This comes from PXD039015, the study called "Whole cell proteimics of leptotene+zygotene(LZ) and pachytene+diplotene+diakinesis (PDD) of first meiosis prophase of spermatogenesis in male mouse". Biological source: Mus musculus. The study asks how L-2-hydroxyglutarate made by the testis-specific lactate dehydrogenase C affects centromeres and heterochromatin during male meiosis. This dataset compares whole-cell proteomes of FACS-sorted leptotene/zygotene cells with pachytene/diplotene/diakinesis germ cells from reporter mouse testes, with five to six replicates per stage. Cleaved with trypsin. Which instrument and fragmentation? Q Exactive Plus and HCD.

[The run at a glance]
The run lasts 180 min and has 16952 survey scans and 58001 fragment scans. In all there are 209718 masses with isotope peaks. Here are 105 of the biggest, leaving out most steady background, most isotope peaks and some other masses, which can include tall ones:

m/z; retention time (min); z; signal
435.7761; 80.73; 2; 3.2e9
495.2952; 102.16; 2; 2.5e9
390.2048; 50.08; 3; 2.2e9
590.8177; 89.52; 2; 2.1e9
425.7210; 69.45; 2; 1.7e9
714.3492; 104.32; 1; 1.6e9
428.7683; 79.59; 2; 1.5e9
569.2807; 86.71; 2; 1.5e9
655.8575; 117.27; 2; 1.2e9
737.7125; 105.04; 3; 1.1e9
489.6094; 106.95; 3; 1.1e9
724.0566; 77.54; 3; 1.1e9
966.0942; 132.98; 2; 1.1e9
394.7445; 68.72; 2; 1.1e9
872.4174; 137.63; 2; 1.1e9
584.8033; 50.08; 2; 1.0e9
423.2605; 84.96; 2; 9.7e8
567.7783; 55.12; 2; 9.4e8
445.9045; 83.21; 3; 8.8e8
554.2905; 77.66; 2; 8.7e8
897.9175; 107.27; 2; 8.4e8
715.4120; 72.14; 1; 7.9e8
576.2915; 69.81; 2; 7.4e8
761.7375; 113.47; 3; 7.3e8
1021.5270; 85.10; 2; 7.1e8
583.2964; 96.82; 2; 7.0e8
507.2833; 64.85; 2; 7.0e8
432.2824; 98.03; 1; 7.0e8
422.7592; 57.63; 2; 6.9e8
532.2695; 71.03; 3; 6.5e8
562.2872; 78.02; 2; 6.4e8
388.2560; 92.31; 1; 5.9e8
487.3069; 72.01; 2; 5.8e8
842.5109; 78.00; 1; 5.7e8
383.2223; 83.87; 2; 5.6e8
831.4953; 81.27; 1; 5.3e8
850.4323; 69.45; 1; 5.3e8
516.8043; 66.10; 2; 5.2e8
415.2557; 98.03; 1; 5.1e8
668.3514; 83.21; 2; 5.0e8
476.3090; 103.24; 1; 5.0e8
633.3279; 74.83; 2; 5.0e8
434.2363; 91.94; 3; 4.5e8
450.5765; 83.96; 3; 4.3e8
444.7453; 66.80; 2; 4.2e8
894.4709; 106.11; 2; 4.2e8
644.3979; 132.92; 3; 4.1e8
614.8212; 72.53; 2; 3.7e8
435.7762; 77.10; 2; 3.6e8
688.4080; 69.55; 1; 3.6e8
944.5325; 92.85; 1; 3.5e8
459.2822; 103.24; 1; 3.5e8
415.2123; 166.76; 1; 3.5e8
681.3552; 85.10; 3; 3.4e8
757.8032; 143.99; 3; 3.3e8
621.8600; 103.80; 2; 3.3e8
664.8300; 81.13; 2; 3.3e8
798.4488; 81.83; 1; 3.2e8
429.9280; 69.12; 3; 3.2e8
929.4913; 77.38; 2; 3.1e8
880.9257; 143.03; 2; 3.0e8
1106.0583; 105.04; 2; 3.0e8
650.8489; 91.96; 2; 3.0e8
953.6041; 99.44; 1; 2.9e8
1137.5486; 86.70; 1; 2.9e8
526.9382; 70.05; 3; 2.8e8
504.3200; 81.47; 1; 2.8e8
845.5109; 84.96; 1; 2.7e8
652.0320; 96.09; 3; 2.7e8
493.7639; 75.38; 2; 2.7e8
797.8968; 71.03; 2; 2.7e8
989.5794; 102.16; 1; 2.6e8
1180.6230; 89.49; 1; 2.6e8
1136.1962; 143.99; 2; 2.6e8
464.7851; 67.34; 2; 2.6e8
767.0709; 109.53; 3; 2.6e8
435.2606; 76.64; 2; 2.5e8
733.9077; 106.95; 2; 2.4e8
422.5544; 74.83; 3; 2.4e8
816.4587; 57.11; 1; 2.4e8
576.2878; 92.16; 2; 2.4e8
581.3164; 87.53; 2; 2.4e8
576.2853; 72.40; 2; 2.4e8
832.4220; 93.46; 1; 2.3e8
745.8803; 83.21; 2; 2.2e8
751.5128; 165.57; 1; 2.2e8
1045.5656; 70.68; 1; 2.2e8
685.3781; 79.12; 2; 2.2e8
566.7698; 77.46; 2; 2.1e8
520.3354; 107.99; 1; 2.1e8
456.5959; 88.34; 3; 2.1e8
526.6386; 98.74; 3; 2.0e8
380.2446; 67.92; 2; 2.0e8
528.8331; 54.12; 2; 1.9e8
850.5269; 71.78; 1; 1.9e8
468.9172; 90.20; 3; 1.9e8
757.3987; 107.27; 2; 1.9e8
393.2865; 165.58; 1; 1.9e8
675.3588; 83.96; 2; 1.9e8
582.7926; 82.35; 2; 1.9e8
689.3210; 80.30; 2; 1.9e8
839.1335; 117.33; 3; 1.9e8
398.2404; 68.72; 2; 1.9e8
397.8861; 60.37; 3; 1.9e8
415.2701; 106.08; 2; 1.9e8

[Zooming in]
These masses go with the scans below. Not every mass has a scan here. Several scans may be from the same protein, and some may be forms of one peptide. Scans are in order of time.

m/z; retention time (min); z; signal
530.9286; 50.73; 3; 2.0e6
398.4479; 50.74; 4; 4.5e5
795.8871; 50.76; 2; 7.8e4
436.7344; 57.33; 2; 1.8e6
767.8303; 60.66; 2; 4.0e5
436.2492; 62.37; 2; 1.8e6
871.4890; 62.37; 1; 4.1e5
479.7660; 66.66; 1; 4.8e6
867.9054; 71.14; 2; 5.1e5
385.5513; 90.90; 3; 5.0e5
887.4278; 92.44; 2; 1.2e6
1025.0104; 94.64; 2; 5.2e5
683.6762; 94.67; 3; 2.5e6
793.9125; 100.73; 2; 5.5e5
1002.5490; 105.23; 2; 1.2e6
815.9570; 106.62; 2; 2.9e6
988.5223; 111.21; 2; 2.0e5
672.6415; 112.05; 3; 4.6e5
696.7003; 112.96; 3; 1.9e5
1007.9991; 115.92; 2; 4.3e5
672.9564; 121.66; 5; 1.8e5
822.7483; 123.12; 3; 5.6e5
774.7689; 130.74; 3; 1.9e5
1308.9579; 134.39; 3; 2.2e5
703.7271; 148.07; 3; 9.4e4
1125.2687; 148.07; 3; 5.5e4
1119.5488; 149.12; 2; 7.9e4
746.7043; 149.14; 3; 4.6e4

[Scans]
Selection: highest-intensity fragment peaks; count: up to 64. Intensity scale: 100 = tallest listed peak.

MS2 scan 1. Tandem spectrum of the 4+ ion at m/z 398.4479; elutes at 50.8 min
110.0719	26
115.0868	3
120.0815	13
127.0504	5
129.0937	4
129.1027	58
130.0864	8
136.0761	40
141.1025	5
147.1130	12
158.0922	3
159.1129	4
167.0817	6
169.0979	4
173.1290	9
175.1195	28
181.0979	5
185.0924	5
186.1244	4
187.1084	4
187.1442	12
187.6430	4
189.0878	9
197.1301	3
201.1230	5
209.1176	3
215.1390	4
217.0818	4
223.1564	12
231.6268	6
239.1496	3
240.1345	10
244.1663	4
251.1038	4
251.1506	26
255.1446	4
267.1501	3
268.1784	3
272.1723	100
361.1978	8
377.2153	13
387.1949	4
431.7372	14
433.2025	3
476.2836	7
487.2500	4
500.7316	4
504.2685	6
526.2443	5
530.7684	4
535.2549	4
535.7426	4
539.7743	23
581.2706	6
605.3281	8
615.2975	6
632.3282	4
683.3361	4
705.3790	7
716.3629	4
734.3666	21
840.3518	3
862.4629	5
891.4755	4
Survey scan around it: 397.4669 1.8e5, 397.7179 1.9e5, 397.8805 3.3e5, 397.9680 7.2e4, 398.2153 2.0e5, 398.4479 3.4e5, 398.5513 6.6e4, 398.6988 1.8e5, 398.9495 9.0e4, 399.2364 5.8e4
Likeliest peptide: HLQTGENHTSVDPR - fairly high
From: Pre-mRNA-processing factor 6 (Prpf6, Q91YR7)
Ion assignments:
175.1195  y1
272.1723  y2
387.1949  y3
251.1506  b2
158.0922  y1-17
255.1446  y2-17
361.1978  b3-18
231.6268  b4-18^2+
500.7316  b9-18^2+
223.1564  a2
110.0719  Imm-H
Probably mixed in: ISEKEEVTTR, charge 3, m/z 397.88; its peaks: b2 201.1230, y3 377.2153, y4 476.2836, y5 605.3281, y6 734.3666, y7 862.4629

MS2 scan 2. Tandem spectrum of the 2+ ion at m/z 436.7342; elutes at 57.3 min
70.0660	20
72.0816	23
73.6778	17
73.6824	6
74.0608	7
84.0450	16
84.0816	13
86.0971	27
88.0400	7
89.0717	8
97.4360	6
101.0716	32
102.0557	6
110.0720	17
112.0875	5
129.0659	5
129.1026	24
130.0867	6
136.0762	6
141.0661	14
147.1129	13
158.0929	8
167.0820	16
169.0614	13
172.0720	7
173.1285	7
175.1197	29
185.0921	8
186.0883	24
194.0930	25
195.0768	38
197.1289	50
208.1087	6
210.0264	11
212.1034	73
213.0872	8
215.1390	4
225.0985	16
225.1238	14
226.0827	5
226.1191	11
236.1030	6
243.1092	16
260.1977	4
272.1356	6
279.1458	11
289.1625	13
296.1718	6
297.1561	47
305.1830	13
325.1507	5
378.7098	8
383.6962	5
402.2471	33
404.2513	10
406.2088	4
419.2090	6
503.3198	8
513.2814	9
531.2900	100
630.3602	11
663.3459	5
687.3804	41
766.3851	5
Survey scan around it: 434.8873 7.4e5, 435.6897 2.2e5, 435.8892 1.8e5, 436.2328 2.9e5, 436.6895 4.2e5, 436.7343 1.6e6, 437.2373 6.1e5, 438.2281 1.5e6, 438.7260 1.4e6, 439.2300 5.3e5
Likeliest peptide: ANGVEINR - high
From: Pre-mRNA-processing factor 6 (Prpf6, Q91YR7)
Ion assignments:
175.1197  y1
289.1625  y2
402.2471  y3
531.2900  y4
630.3602  y5
687.3804  y6
186.0883  b2
243.1092  b3
272.1356  y2-17
513.2814  y4-18
169.0614  b2-17
225.0985  b3-18
226.0827  b3-17
325.1507  b4-17
158.0929  a2
72.0816  Imm-V
84.0450  Imm-E-18
86.0971  Imm-L/I
102.0557  Imm-E
112.0875  Imm-R-17

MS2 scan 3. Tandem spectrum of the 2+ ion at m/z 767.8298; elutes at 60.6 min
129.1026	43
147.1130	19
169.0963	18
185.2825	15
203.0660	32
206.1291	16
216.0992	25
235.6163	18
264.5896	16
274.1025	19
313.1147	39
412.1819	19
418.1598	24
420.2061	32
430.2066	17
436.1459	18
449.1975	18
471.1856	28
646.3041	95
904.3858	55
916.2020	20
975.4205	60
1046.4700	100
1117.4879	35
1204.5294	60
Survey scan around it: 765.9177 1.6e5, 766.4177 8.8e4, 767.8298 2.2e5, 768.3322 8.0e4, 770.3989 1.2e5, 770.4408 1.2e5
Likeliest peptide: DSQSAAAEEPETDGK - high
From: Protein PRRC2A (Prrc2a, Q7TSC1)
Ion assignments:
147.1130  y1
420.2061  y4
646.3041  y6
904.3858  y8
975.4205  y9
1046.4700  y10
1117.4879  y11
1204.5294  y12
203.0660  b2
418.1598  b4
129.1026  y1-18
313.1147  b3-18
471.1856  b5-18
216.0992  SQ internal
274.1025  TDG internal

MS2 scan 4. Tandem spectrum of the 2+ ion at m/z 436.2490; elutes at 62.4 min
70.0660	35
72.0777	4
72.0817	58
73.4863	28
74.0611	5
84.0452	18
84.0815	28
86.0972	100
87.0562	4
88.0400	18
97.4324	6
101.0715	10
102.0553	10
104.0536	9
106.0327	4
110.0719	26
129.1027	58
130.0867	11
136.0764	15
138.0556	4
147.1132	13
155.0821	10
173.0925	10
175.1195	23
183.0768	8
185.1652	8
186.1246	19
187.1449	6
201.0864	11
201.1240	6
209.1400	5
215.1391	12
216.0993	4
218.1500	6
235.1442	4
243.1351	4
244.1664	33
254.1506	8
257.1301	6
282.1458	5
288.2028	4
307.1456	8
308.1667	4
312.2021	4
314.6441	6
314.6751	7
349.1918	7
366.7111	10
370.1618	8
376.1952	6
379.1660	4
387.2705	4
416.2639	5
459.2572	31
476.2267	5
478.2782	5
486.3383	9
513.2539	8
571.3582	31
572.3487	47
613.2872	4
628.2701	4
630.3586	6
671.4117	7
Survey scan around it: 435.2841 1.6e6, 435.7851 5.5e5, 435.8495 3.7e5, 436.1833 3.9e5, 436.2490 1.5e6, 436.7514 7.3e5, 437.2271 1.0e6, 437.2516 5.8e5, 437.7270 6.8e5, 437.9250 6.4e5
Likeliest peptide: EAVLSQPK - high
From: Speckle targeted PIP5K1A-regulated poly(A) polymerase (Tut1, Q8R3F9)
Ion assignments:
147.1132  y1
244.1664  y2
459.2572  y4
671.4117  y6
201.0864  b2
129.1027  y1-18
130.0867  y1-17
183.0768  b2-18
282.1458  b3-18
102.0553  a1
173.0925  a2
201.1240  LS internal
216.0993  SQ internal
70.0660  Imm-P
72.0817  Imm-V
84.0452  Imm-E-18
84.0815  Imm-K-17
86.0972  Imm-L/I
101.0715  Imm-Q

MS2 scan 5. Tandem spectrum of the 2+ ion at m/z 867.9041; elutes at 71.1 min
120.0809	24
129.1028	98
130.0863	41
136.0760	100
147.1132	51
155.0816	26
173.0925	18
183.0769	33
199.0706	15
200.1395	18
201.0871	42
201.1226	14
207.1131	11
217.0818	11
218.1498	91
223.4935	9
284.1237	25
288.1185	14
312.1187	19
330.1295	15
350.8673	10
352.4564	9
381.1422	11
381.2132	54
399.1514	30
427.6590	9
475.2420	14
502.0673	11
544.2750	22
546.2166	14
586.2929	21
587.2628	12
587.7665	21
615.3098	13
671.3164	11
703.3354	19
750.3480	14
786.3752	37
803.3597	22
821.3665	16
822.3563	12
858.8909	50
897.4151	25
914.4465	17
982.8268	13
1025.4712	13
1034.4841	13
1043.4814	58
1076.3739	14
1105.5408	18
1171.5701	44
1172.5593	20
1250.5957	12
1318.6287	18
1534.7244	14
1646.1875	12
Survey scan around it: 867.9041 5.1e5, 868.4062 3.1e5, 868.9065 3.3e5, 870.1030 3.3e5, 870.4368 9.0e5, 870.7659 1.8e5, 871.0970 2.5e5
Likeliest peptide: EAESFKEQGNAYYAK - high
From: DnaJ homolog subfamily C member 7 (Dnajc7, Q9QYI3)
Ion assignments:
147.1132  y1
218.1498  y2
381.2132  y3
544.2750  y4
615.3098  y5
786.3752  y7
914.4465  y8
1043.4814  y9
1171.5701  y10
586.2929  y10^2+
1318.6287  y11
703.3354  y12^2+
1534.7244  y13
201.0871  b2
330.1295  b3
821.3665  b7
129.1028  y1-18
130.0863  y1-17
200.1395  y2-18
201.1226  y2-17
897.4151  y8-17
1025.4712  y9-18
183.0769  b2-18
312.1187  b3-18
399.1514  b4-18
546.2166  b5-18
803.3597  b7-18
587.2628  b11-18^2+
173.0925  a2
858.8909  prec-18^2+
199.0706  ES-18 internal
217.0818  ES internal
288.1185  AES internal
120.0809  Imm-F
136.0760  Imm-Y

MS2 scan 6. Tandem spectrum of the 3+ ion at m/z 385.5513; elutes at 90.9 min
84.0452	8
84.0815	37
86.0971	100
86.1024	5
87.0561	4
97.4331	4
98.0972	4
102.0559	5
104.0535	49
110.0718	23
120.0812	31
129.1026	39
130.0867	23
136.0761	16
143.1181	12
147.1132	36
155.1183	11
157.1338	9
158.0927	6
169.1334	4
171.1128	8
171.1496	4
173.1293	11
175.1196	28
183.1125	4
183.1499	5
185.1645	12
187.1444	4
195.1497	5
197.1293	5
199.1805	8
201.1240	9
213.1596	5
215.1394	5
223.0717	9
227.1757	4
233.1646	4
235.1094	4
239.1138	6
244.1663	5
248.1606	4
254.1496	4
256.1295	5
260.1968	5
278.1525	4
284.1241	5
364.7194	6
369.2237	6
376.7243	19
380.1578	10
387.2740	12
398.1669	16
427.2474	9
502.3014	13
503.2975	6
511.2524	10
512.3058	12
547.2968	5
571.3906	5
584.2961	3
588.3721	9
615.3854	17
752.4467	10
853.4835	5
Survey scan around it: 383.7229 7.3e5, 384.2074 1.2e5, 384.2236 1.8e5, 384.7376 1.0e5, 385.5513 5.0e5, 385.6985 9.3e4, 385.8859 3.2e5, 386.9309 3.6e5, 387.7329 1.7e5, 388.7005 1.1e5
Likeliest peptide: MGLTHLDIVR - high
From: Transcription termination factor 4, mitochondrial (Mterf4, Q8BVN4)
Ion assignments:
175.1196  y1
387.2740  y3
502.3014  y4
615.3854  y5
752.4467  y6
376.7243  y6^2+
853.4835  y7
427.2474  y7^2+
512.3058  y9^2+
158.0927  y1-17
503.2975  y9-18^2+
143.1181  GL-28 internal
171.1128  GL internal
185.1645  IV-28 internal
187.1444  LT-28 internal
197.1293  LT-18 internal
213.1596  IV internal
215.1394  LT internal
239.1138  TH internal
86.0971  Imm-L/I
104.0535  Imm-M
110.0718  Imm-H

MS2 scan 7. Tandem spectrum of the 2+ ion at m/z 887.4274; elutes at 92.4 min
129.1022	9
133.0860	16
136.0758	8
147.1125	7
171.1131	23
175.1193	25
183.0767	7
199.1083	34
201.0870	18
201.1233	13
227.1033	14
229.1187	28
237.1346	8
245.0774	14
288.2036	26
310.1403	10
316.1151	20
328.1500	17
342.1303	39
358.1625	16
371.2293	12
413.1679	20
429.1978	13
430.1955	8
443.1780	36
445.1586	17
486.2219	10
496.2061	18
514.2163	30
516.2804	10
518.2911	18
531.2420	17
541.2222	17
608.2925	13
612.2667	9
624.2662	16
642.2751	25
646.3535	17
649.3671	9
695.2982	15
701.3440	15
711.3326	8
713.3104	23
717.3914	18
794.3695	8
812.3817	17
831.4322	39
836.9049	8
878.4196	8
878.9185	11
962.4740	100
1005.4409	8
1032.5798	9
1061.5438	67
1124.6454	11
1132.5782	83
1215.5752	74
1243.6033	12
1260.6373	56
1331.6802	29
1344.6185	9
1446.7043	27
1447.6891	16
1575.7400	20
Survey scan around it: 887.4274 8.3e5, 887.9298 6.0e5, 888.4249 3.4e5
Likeliest peptide: TPEDAQAVMNAQTEIR - high
From: La-related protein 7 (Larp7, Q05CL8)
Ion assignments:
175.1193  y1
288.2036  y2
518.2911  y4
646.3535  y5
717.3914  y6
831.4322  y7
962.4740  y8
1061.5438  y9
1132.5782  y10
1260.6373  y11
1331.6802  y12
1446.7043  y13
1575.7400  y14
836.9049  y15^2+
199.1083  b2
328.1500  b3
443.1780  b4
514.2163  b5
642.2751  b6
713.3104  b7
812.3817  b8
1243.6033  y11-17
310.1403  b3-18
496.2061  b5-18
624.2662  b6-18
695.2982  b7-18
794.3695  b8-18
171.1131  a2
486.2219  a5
878.4196  prec-18^2+
878.9185  prec-17^2+
227.1033  PE internal
245.0774  ED internal
316.1151  EDA internal
342.1303  PED internal
413.1679  PEDA internal
430.1955  AQTE internal
541.2222  PEDAQ internal
612.2667  PEDAQA internal
Probably mixed in: IDEAEPLNDEELEEK, charge 2, m/z 886.91; its peaks: y1 147.1125, b2 229.1187, b3 358.1625, b4 429.1978, y8 1005.4409, y10 1215.5752, y11 1344.6185

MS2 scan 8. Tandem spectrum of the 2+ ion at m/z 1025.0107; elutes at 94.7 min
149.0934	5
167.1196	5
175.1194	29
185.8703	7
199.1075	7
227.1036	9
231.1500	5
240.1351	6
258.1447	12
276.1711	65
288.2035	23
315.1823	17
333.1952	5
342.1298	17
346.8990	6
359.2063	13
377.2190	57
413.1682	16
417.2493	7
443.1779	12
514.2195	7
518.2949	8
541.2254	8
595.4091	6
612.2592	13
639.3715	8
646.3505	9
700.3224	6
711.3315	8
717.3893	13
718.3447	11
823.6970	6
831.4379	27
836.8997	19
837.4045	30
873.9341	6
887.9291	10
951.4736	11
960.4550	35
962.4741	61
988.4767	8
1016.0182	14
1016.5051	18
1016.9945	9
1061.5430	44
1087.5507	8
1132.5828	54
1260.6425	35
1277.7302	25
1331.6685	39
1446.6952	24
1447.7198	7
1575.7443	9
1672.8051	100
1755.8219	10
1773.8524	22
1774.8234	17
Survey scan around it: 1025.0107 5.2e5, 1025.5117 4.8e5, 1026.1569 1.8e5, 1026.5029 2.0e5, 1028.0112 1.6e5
Against scan 7, this peptide measures about 275.17 Da heavier. Recurring here: that scan's y8, y9, y10, y11, y12, y13, y14 and y15^2+. Moved by the same mass: scan 7's b4 to 718.3447 (b6 here), b7 to 988.4767 (b9 here), b8 to 1087.5507 (b10 here).
Likeliest peptide: FKTPEDAQAVMNAQTEIR - high
From: La-related protein 7 (Larp7, Q05CL8)
Ion assignments:
175.1194  y1
288.2035  y2
417.2493  y3
518.2949  y4
646.3505  y5
717.3893  y6
831.4379  y7
962.4741  y8
1061.5430  y9
1132.5828  y10
1260.6425  y11
1331.6685  y12
1446.6952  y13
1575.7443  y14
1672.8051  y15
836.8997  y15^2+
1773.8524  y16
951.4736  y17^2+
276.1711  b2
377.2190  b3
718.3447  b6
988.4767  b9
1087.5507  b10
1755.8219  y16-18
359.2063  b3-18
700.3224  b6-18
1016.0182  prec-18^2+
1016.5051  prec-17^2+
199.1075  TP internal
227.1036  PE internal
342.1298  PED internal
413.1682  PEDA internal
443.1779  TPED internal
541.2254  PEDAQ internal
612.2592  PEDAQA internal
837.4045  y15^2+ isotope

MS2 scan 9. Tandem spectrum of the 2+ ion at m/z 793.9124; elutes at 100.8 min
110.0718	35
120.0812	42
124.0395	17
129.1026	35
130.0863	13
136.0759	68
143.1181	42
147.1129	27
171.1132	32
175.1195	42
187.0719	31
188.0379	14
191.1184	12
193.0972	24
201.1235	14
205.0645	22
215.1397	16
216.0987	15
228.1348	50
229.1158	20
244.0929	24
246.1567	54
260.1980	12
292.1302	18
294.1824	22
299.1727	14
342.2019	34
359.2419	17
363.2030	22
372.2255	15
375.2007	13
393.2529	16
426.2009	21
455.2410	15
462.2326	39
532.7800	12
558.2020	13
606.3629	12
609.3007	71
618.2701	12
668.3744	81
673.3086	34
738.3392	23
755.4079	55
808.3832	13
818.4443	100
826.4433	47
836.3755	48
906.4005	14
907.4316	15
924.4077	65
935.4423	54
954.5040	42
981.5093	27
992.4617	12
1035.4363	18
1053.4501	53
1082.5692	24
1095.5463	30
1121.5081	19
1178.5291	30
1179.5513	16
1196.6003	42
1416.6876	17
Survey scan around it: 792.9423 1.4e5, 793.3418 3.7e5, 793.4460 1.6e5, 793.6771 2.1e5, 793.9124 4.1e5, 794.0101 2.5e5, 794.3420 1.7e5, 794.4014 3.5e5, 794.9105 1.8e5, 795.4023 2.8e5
Likeliest peptide: IDLYQQASPPDALR - high
From: Protein PRRC2A (Prrc2a, Q7TSC1)
Ion assignments:
175.1195  y1
359.2419  y3
668.3744  y6
755.4079  y7
826.4433  y8
954.5040  y9
1082.5692  y10
229.1158  b2
342.2019  b3
532.7800  y10-18^2+
1095.5463  b10-18
201.1235  a2
136.0759  Imm-Y

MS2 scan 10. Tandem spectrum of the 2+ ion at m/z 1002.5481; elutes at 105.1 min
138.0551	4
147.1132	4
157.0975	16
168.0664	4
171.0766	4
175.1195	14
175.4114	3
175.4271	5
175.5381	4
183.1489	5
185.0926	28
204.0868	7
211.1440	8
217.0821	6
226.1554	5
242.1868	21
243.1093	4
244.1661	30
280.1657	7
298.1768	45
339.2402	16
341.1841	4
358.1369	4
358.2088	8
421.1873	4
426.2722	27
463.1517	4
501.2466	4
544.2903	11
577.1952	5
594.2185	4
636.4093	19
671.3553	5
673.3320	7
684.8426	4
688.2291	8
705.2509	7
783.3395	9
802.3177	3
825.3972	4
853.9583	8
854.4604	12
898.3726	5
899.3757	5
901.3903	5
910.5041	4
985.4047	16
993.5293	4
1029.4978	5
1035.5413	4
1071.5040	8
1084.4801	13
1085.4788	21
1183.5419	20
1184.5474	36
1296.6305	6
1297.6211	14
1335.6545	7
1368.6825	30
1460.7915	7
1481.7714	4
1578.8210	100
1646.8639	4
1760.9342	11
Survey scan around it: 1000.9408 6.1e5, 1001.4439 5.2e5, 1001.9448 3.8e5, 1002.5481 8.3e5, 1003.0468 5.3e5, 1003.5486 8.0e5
Likeliest peptide: SPLKPLPLEEQVEWNPK - high
From: Lysophosphatidic acid phosphatase type 6 (Acp6, Q8BP40)
Ion assignments:
147.1132  y1
244.1661  y2
358.2088  y3
544.2903  y4
673.3320  y5
1029.4978  y8
1368.6825  y11
684.8426  y11^2+
1481.7714  y12
1578.8210  y13
853.9583  y14^2+
910.5041  y15^2+
185.0926  b2
298.1768  b3
426.2722  b4
636.4093  b6
1460.7915  b13
1760.9342  b15
226.1554  y2-18
341.1841  y3-17
280.1657  b3-18
157.0975  a2
183.1489  PL-28 internal
211.1440  PL internal
242.1868  LK internal
339.2402  PLK internal
854.4604  y14^2+ isotope

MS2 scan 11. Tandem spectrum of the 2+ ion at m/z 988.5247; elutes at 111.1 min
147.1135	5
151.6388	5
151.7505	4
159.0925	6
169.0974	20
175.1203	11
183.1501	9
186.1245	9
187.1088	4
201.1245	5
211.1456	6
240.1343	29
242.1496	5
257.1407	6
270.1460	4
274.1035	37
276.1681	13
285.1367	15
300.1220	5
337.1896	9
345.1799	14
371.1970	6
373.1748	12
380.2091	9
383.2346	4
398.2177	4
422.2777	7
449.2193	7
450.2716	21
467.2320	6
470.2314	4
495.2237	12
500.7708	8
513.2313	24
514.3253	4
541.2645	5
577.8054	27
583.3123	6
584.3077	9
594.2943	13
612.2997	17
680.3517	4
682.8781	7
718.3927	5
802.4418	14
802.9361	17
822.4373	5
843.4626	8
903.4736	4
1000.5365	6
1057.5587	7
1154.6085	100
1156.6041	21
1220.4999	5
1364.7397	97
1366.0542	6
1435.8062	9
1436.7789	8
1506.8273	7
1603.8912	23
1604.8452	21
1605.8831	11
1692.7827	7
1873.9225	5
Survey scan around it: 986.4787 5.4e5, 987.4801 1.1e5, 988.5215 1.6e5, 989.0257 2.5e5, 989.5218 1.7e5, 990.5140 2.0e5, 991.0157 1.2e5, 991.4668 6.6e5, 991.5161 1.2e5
Likeliest peptide: TGDVPAAPLPGPPNITMATR - high
From: Serine/threonine-protein phosphatase 4 regulatory subunit 1 (Ppp4r1, Q8K2V1)
Ion assignments:
175.1203  y1
276.1681  y2
903.4736  y8
1000.5365  y9
1057.5587  y10
1154.6085  y11
577.8054  y11^2+
1364.7397  y13
682.8781  y13^2+
1435.8062  y14
718.3927  y14^2+
1506.8273  y15
1603.8912  y16
802.4418  y16^2+
274.1035  b3
373.1748  b4
470.2314  b5
541.2645  b6
612.2997  b7
822.4373  b9
843.4626  y17-17^2+
594.2943  b7-18
345.1799  a4
584.3077  a7
169.0974  PA internal
183.1501  PL-28 internal
211.1456  PL internal
240.1343  PAA internal
337.1896  PAAP internal
450.2716  PAAPL internal
802.9361  y16^2+ isotope

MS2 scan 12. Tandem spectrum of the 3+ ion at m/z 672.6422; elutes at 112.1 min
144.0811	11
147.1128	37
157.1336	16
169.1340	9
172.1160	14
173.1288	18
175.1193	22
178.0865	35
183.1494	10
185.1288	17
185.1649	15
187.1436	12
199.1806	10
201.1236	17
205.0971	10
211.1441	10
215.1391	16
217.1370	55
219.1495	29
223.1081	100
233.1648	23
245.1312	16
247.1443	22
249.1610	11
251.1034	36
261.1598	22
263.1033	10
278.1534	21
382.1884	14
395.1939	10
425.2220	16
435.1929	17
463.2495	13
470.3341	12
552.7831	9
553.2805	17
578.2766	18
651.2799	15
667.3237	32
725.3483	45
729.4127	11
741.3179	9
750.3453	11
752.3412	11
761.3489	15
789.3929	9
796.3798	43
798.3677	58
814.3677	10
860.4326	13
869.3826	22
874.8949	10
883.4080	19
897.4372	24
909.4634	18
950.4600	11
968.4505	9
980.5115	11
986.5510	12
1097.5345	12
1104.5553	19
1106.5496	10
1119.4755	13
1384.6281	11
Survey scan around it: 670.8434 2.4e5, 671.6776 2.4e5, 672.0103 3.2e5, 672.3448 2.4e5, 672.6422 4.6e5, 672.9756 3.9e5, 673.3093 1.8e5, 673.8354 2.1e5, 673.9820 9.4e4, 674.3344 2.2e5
Likeliest peptide: YSPFHTEEQVMNQFMK - high
From: ATPase MORC2A (Morc2a, Q69ZX6)
Ion assignments:
147.1128  y1
278.1534  y2
425.2220  y3
553.2805  y4
667.3237  y5
798.3677  y6
897.4372  y7
1384.6281  y11
761.3489  y12^2+
883.4080  y14^2+
251.1034  b2
1119.4755  b9
752.3412  y12-18^2+
874.8949  y14-17^2+
223.1081  a2
382.1884  PFH internal
741.3179  PFHTEE internal

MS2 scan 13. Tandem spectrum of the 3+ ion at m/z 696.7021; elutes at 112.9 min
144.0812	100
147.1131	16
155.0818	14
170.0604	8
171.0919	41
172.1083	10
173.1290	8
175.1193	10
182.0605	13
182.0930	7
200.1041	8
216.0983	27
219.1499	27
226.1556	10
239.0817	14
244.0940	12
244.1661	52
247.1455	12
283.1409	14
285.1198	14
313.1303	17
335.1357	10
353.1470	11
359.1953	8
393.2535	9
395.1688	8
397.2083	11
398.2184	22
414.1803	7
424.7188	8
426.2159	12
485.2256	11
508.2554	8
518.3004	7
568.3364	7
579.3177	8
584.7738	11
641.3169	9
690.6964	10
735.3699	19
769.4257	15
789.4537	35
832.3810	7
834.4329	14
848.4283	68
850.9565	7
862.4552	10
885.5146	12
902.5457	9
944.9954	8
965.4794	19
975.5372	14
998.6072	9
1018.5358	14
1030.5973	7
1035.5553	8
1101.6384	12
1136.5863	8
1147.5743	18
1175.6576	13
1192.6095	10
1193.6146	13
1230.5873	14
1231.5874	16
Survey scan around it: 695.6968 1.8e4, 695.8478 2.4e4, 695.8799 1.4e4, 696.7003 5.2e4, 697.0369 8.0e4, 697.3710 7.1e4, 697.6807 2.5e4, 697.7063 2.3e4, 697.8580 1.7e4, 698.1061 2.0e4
Likeliest peptide: QATSYGIEHAQLPLADFVK - high
From: tRNA methyltransferase 10 homolog A (Trmt10a, Q8C1Z8)
Ion assignments:
147.1131  y1
393.2535  y3
579.3177  y5
789.4537  y7
902.5457  y8
1030.5973  y9
1101.6384  y10
769.4257  y14^2+
850.9565  y15^2+
944.9954  y17^2+
200.1041  b2
848.4283  b16^2+
885.5146  y8-17
182.0930  b2-18
283.1409  b3-18
832.3810  b8-18
485.2256  b9-18^2+
584.7738  b11-18^2+
641.3169  b12-18^2+
172.1083  a2
690.6964  prec-18^3+
397.2083  PLAD internal

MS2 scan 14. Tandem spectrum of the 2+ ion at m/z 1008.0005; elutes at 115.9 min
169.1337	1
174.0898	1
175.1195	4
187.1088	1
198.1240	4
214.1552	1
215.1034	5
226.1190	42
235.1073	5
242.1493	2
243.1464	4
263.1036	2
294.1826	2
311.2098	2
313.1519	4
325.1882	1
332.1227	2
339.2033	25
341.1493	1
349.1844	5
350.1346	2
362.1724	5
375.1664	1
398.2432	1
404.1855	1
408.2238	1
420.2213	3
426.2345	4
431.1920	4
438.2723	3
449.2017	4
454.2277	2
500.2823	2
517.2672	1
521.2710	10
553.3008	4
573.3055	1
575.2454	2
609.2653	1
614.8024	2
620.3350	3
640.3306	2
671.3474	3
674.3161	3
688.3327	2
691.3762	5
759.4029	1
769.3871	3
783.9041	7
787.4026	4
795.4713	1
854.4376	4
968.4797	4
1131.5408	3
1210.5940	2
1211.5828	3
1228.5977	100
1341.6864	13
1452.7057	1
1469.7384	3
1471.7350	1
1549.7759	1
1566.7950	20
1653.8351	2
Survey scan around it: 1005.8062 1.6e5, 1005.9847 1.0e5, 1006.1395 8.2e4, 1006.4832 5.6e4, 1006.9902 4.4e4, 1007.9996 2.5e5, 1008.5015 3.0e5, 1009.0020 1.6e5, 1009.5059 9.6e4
Likeliest peptide: VDFSPQLPYNYAVTASSR - high
From: U3 small nucleolar RNA-associated protein 15 homolog (Utp15, Q8C7V3)
Ion assignments:
175.1195  y1
349.1844  y3
420.2213  y4
521.2710  y5
620.3350  y6
691.3762  y7
854.4376  y8
968.4797  y9
1131.5408  y10
1228.5977  y11
614.8024  y11^2+
1341.6864  y12
671.3474  y12^2+
1469.7384  y13
1566.7950  y14
783.9041  y14^2+
1653.8351  y15
215.1034  b2
362.1724  b3
449.2017  b4
674.3161  b6
787.4026  b7
1210.5940  y11-18
1211.5828  y11-17
1452.7057  y13-17
1549.7759  y14-17
431.1920  b4-18
769.3871  b7-18
187.1088  a2
759.4029  a7
198.1240  PQ-28 internal
214.1552  QL-28 internal
226.1190  PQ internal
235.1073  FS internal
242.1493  QL internal
263.1036  DF internal
313.1519  SPQ internal
332.1227  DFS-18 internal
339.2033  PQL internal
350.1346  DFS internal
375.1664  PYN internal
426.2345  SPQL internal
609.2653  PYNYA internal

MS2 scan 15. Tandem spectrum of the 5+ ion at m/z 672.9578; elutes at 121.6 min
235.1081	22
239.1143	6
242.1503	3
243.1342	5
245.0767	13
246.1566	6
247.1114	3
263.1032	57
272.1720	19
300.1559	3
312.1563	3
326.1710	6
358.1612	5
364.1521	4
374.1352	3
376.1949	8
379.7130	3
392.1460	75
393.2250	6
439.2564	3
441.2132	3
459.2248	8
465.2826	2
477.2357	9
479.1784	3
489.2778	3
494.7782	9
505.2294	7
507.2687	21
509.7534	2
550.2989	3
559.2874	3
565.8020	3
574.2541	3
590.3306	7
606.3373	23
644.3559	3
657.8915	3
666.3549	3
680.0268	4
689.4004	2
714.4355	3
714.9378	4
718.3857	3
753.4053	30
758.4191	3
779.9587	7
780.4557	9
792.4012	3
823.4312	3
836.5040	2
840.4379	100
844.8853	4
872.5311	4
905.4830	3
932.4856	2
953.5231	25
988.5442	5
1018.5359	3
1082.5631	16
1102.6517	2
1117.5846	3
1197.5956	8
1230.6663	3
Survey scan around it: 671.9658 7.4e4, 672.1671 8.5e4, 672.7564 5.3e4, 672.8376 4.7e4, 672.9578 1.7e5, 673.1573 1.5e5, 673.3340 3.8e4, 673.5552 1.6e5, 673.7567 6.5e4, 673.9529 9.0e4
Likeliest peptide: none found

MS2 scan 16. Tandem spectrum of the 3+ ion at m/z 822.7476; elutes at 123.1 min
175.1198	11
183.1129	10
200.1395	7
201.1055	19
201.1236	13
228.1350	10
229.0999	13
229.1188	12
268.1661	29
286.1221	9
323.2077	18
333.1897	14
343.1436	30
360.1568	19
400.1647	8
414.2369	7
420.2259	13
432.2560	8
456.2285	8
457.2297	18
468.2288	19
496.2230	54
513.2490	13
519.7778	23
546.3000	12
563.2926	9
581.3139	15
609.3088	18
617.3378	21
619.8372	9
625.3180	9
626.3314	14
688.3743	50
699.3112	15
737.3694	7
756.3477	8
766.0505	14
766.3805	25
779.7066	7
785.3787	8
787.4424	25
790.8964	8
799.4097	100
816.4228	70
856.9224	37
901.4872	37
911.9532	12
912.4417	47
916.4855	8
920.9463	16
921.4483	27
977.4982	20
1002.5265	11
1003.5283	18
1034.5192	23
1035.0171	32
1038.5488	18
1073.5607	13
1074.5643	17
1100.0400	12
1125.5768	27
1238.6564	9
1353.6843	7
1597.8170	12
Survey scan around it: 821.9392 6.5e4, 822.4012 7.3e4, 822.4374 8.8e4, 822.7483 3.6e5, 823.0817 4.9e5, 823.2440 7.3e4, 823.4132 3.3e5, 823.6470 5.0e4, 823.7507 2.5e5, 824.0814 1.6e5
Likeliest peptide: LGPMNLQDPFDLSHNVAANVTGR - high
From: Speckle targeted PIP5K1A-regulated poly(A) polymerase (Tut1, Q8R3F9)
Ion assignments:
175.1198  y1
333.1897  y3
432.2560  y4
546.3000  y5
617.3378  y6
688.3743  y7
787.4424  y8
901.4872  y9
1038.5488  y10
519.7778  y10^2+
1125.5768  y11
563.2926  y11^2+
1238.6564  y12
619.8372  y12^2+
1353.6843  y13
1597.8170  y15
799.4097  y15^2+
856.9224  y16^2+
920.9463  y17^2+
977.4982  y18^2+
1034.5192  y19^2+
1100.0400  y20^2+
268.1661  b3
513.2490  b5
626.3314  b6
790.8964  y15-17^2+
911.9532  y17-18^2+
912.4417  y17-17^2+
496.2230  b5-17
609.3088  b6-17
737.3694  b7-17
183.1129  LS-18 internal
200.1395  NL-28 internal
201.1055  PM-28 internal
201.1236  LS internal
228.1350  NL internal
229.0999  PM internal
286.1221  GPM internal
343.1436  PMN internal
360.1568  DPF internal
400.1647  GPMN internal
456.2285  PMNL internal
699.3112  PMNLQD internal
921.4483  y17^2+ isotope
1035.0171  y19^2+ isotope
Probably mixed in: DLDLLASVPSPSSVSR, charge 2, m/z 821.94; its peaks: b2 229.1188, b4 457.2297, y8 816.4228, y10 1002.5265, y11 1073.5607

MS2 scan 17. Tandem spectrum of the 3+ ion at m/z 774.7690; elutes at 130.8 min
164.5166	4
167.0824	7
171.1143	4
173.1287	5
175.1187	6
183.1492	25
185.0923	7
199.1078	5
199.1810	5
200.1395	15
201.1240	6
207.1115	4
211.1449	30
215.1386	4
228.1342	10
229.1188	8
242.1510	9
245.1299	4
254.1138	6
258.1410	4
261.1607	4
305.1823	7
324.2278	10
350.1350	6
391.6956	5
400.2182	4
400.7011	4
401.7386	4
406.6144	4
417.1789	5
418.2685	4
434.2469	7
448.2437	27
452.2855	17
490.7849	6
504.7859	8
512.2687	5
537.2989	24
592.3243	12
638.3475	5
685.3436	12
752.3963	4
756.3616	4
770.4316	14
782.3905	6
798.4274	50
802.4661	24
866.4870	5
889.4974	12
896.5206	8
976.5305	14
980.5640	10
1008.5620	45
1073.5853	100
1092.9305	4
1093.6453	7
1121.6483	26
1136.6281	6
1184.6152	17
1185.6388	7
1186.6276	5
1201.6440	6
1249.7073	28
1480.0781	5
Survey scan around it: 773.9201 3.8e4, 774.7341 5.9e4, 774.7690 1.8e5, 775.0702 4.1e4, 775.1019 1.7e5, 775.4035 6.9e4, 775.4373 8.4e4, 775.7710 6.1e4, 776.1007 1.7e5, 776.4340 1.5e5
Likeliest peptide: GRDWGLLPLLQPSSPSSLLSAK - high
From: Speckle targeted PIP5K1A-regulated poly(A) polymerase (Tut1, Q8R3F9)
Ion assignments:
305.1823  y3
418.2685  y4
802.4661  y8
401.7386  y8^2+
889.4974  y9
976.5305  y10
1073.5853  y11
537.2989  y11^2+
1201.6440  y12
685.3436  b6
798.4274  b7
448.2437  b8^2+
1008.5620  b9
504.7859  b9^2+
1121.6483  b10
1249.7073  b11
200.1395  y2-18
201.1240  y2-17
1184.6152  y12-17
592.3243  y12-18^2+
752.3963  b14-17^2+
770.4316  a7
980.5640  a9
167.0824  PS-18 internal
171.1143  GL internal
183.1492  LP-28 internal
185.0923  PS internal
211.1449  LP internal
242.1510  LQ internal
324.2278  LLP internal
452.2855  PLLQ internal

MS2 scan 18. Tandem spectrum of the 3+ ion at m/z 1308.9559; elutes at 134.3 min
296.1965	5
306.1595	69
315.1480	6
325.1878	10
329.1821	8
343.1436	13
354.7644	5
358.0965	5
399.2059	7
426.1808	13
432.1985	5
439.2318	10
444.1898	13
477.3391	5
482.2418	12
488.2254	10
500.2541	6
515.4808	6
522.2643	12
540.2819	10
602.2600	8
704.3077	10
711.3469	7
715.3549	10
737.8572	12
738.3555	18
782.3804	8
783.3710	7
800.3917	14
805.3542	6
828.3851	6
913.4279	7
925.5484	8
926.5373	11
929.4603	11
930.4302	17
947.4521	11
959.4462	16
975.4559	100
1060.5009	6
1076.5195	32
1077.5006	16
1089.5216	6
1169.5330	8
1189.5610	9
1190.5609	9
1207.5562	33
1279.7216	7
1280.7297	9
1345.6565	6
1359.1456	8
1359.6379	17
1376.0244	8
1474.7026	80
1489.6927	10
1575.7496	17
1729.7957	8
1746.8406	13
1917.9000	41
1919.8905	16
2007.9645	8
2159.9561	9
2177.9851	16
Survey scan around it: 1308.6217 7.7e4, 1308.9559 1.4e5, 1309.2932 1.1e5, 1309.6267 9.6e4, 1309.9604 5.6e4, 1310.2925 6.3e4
Likeliest peptide: QTQFGGLNTPYPGGLNTPYPGGMTPGLMTPGTGELDMR at M+1 - low; or QTQFGGLNTPYPGGLN[Deamidated]TPYPGGMTPGLMTPGTGELDMR - very low
From: Pre-mRNA-processing factor 6 (Prpf6, Q91YR7), if the peptide is right
Ion assignments (best match):
306.1595  y2
975.4559  y9
488.2254  y9^2+
1076.5195  y10
1474.7026  y14
737.8572  y14^2+
1575.7496  y15
1917.9000  y19
959.4462  y19^2+
2177.9851  y21
1089.5216  y21^2+
1359.1456  y27^2+
947.4521  b9
1207.5562  b11
1746.8406  b17
1359.6379  y13-18
2159.9561  y21-18
602.2600  b6-17
715.3549  b7-17
828.3851  b8-18
929.4603  b9-18
930.4302  b9-17
1189.5610  b11-18
1190.5609  b11-17
1729.7957  b17-17
325.1878  PGGL internal
329.1821  LNT internal
343.1436  PGGM internal
399.2059  PGLM internal
439.2318  PGGLN internal
444.1898  PGGMT internal
500.2541  PGLMT internal
738.3555  y14^2+ isotope

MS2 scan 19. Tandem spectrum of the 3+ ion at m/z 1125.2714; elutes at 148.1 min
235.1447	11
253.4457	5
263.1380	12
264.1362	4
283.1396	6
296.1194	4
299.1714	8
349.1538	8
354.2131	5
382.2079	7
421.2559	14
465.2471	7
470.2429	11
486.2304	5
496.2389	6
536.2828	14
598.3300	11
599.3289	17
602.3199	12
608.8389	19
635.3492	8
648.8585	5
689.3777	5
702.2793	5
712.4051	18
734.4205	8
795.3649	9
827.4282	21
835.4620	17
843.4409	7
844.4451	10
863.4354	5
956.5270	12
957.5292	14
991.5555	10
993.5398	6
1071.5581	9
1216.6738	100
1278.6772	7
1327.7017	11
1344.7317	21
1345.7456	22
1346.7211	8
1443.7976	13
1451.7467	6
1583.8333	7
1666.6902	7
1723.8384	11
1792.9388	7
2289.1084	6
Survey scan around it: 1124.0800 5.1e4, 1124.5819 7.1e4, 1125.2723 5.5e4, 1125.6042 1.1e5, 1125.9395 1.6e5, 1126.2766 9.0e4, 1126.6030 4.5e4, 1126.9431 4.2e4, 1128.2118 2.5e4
Likeliest peptide: MLPQPYLLDPSITLGQYVQPQGVTVVDFVR - fairly high
From: Elongation factor Ts, mitochondrial (Tsfm, Q9CZR8)
Ion assignments:
421.2559  y3
536.2828  y4
635.3492  y5
734.4205  y6
835.4620  y7
991.5555  y9
1216.6738  y11
608.8389  y11^2+
1344.7317  y12
1443.7976  y13
470.2429  b4
843.4409  b7
956.5270  b8
1071.5581  b9
1327.7017  y12-17
1451.7467  b13-18
235.1447  YV-28 internal
263.1380  YV internal
283.1396  PQG internal
299.1714  LGQ internal
382.2079  PQGV internal
602.3199  PYLLD internal
712.4051  PQPYLL internal
957.5292  b8 isotope
1345.7456  y12 isotope

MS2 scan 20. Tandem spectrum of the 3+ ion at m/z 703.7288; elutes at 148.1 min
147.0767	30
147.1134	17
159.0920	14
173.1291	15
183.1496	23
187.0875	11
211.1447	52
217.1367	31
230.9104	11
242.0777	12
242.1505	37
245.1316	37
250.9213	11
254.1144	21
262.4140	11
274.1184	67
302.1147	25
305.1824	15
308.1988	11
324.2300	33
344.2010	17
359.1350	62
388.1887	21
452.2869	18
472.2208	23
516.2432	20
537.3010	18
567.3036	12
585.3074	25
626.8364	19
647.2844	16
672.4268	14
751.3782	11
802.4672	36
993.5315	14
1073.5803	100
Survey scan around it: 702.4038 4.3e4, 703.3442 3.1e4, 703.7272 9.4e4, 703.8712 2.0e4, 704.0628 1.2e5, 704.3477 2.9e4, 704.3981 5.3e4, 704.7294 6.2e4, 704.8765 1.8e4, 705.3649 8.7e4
Relative to scan 17, the neutral mass is about 213.12 Da lighter. The peaks in common include that scan's y3, y8, y11 and y11^2+. Moved by the same mass: that scan's b6 to 472.2208 (b4 here), b7 to 585.3074 (b5 here).
Likeliest peptide: DWGLLPLLQPSSPSSLLSAK - fairly high
From: Speckle targeted PIP5K1A-regulated poly(A) polymerase (Tut1, Q8R3F9)
Ion assignments:
147.1134  y1
305.1824  y3
802.4672  y8
1073.5803  y11
537.3010  y11^2+
302.1147  b2
359.1350  b3
472.2208  b4
585.3074  b5
344.2010  y7-18^2+
567.3036  b5-18
274.1184  a2
183.1496  LP-28 internal
211.1447  LP internal
242.1505  LQ internal
324.2300  LLP internal
452.2869  PLLQ internal
159.0920  Imm-W

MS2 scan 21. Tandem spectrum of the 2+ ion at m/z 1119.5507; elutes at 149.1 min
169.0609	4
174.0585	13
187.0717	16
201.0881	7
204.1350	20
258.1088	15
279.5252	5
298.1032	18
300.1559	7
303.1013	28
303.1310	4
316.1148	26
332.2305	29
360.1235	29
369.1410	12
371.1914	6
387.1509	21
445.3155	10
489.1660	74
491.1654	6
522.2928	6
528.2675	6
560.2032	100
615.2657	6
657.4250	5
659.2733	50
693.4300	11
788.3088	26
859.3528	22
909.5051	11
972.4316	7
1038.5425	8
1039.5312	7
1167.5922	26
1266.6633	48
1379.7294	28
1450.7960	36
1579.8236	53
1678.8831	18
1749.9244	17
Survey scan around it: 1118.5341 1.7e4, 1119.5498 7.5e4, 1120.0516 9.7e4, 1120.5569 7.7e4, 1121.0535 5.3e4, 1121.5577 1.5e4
Likeliest peptide: [Acetyl]-MEGEAVEAIVEESETFIKGK - high
From: Transcriptional repressor CTCF (Ctcf, Q61164)
Ion assignments:
204.1350  y2
332.2305  y3
445.3155  y4
693.4300  y6
909.5051  y8
1038.5425  y9
1167.5922  y10
1266.6633  y11
1379.7294  y12
1450.7960  y13
1579.8236  y14
1678.8831  y15
1749.9244  y16
174.0585  b1
303.1013  b2
360.1235  b3
489.1660  b4
560.2032  b5
659.2733  b6
788.3088  b7
859.3528  b8
972.4316  b9
169.0609  EG-18 internal
187.0717  EG internal
201.0881  EA internal
258.1088  GEA internal
298.1032  EGE-18 internal
300.1559  EAV internal
316.1148  EGE internal
371.1914  AVEA internal
387.1509  EGEA internal

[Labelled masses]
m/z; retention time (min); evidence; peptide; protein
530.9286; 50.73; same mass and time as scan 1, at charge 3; HLQTGENHTSVDPR; Prpf6
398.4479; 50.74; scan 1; HLQTGENHTSVDPR; Prpf6
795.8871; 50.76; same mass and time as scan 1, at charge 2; HLQTGENHTSVDPR; Prpf6
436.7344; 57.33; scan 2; ANGVEINR; Prpf6
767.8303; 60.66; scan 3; DSQSAAAEEPETDGK; Prrc2a
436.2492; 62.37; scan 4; EAVLSQPK; Tut1
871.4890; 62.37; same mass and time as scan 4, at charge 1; EAVLSQPK; Tut1
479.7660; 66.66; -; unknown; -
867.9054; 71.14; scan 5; EAESFKEQGNAYYAK; Dnajc7
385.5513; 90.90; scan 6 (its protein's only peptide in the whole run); MGLTHLDIVR; Mterf4 (rests on one peptide)
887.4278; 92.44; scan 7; TPEDAQAVMNAQTEIR; Larp7
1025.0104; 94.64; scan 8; FKTPEDAQAVMNAQTEIR; Larp7
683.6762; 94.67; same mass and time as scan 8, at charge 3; FKTPEDAQAVMNAQTEIR; Larp7
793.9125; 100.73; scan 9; IDLYQQASPPDALR; Prrc2a
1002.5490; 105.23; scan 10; SPLKPLPLEEQVEWNPK; Acp6
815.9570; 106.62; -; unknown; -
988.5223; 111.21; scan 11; TGDVPAAPLPGPPNITMATR; Ppp4r1
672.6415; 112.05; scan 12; YSPFHTEEQVMNQFMK; Morc2a
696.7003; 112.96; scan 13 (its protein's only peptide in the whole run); QATSYGIEHAQLPLADFVK; Trmt10a (rests on one peptide)
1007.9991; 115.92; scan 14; VDFSPQLPYNYAVTASSR; Utp15
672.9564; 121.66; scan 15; unknown; -
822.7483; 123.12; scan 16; LGPMNLQDPFDLSHNVAANVTGR; Tut1
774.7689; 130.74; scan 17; GRDWGLLPLLQPSSPSSLLSAK; Tut1
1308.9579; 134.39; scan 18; QTQFGGLNTPYPGGLNTPYPGGMTPGLMTPGTGELDMR at M+1 (uncertain); Prpf6, if the peptide is right
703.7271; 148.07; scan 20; DWGLLPLLQPSSPSSLLSAK; Tut1
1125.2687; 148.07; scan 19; MLPQPYLLDPSITLGQYVQPQGVTVVDFVR; Tsfm
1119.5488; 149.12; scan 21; [Acetyl]-MEGEAVEAIVEESETFIKGK; Ctcf
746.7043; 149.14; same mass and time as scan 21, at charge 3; [Acetyl]-MEGEAVEAIVEESETFIKGK; Ctcf

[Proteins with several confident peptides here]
- Scans 1 and 2: 2 peptides of Pre-mRNA-processing factor 6 (Prpf6, Q91YR7). These scans cover residues 190-203 and 496-503 of its 941 residues. Scan 18 may belong here too.
- Scans 3 and 9: 2 peptides of Protein PRRC2A (Prrc2a, Q7TSC1). These scans cover residues 360-374 and 2107-2120 of its 2158 residues.
- Scans 4, 16, 17 and 20: 4 peptides of Speckle targeted PIP5K1A-regulated poly(A) polymerase (Tut1, Q8R3F9). These scans cover residues 106-113, 539-561 and 589-610 of its 869 residues.
- Scans 7 and 8: 2 peptides of La-related protein 7 (Larp7, Q05CL8). These scans cover residues 485-502 of its 570 residues.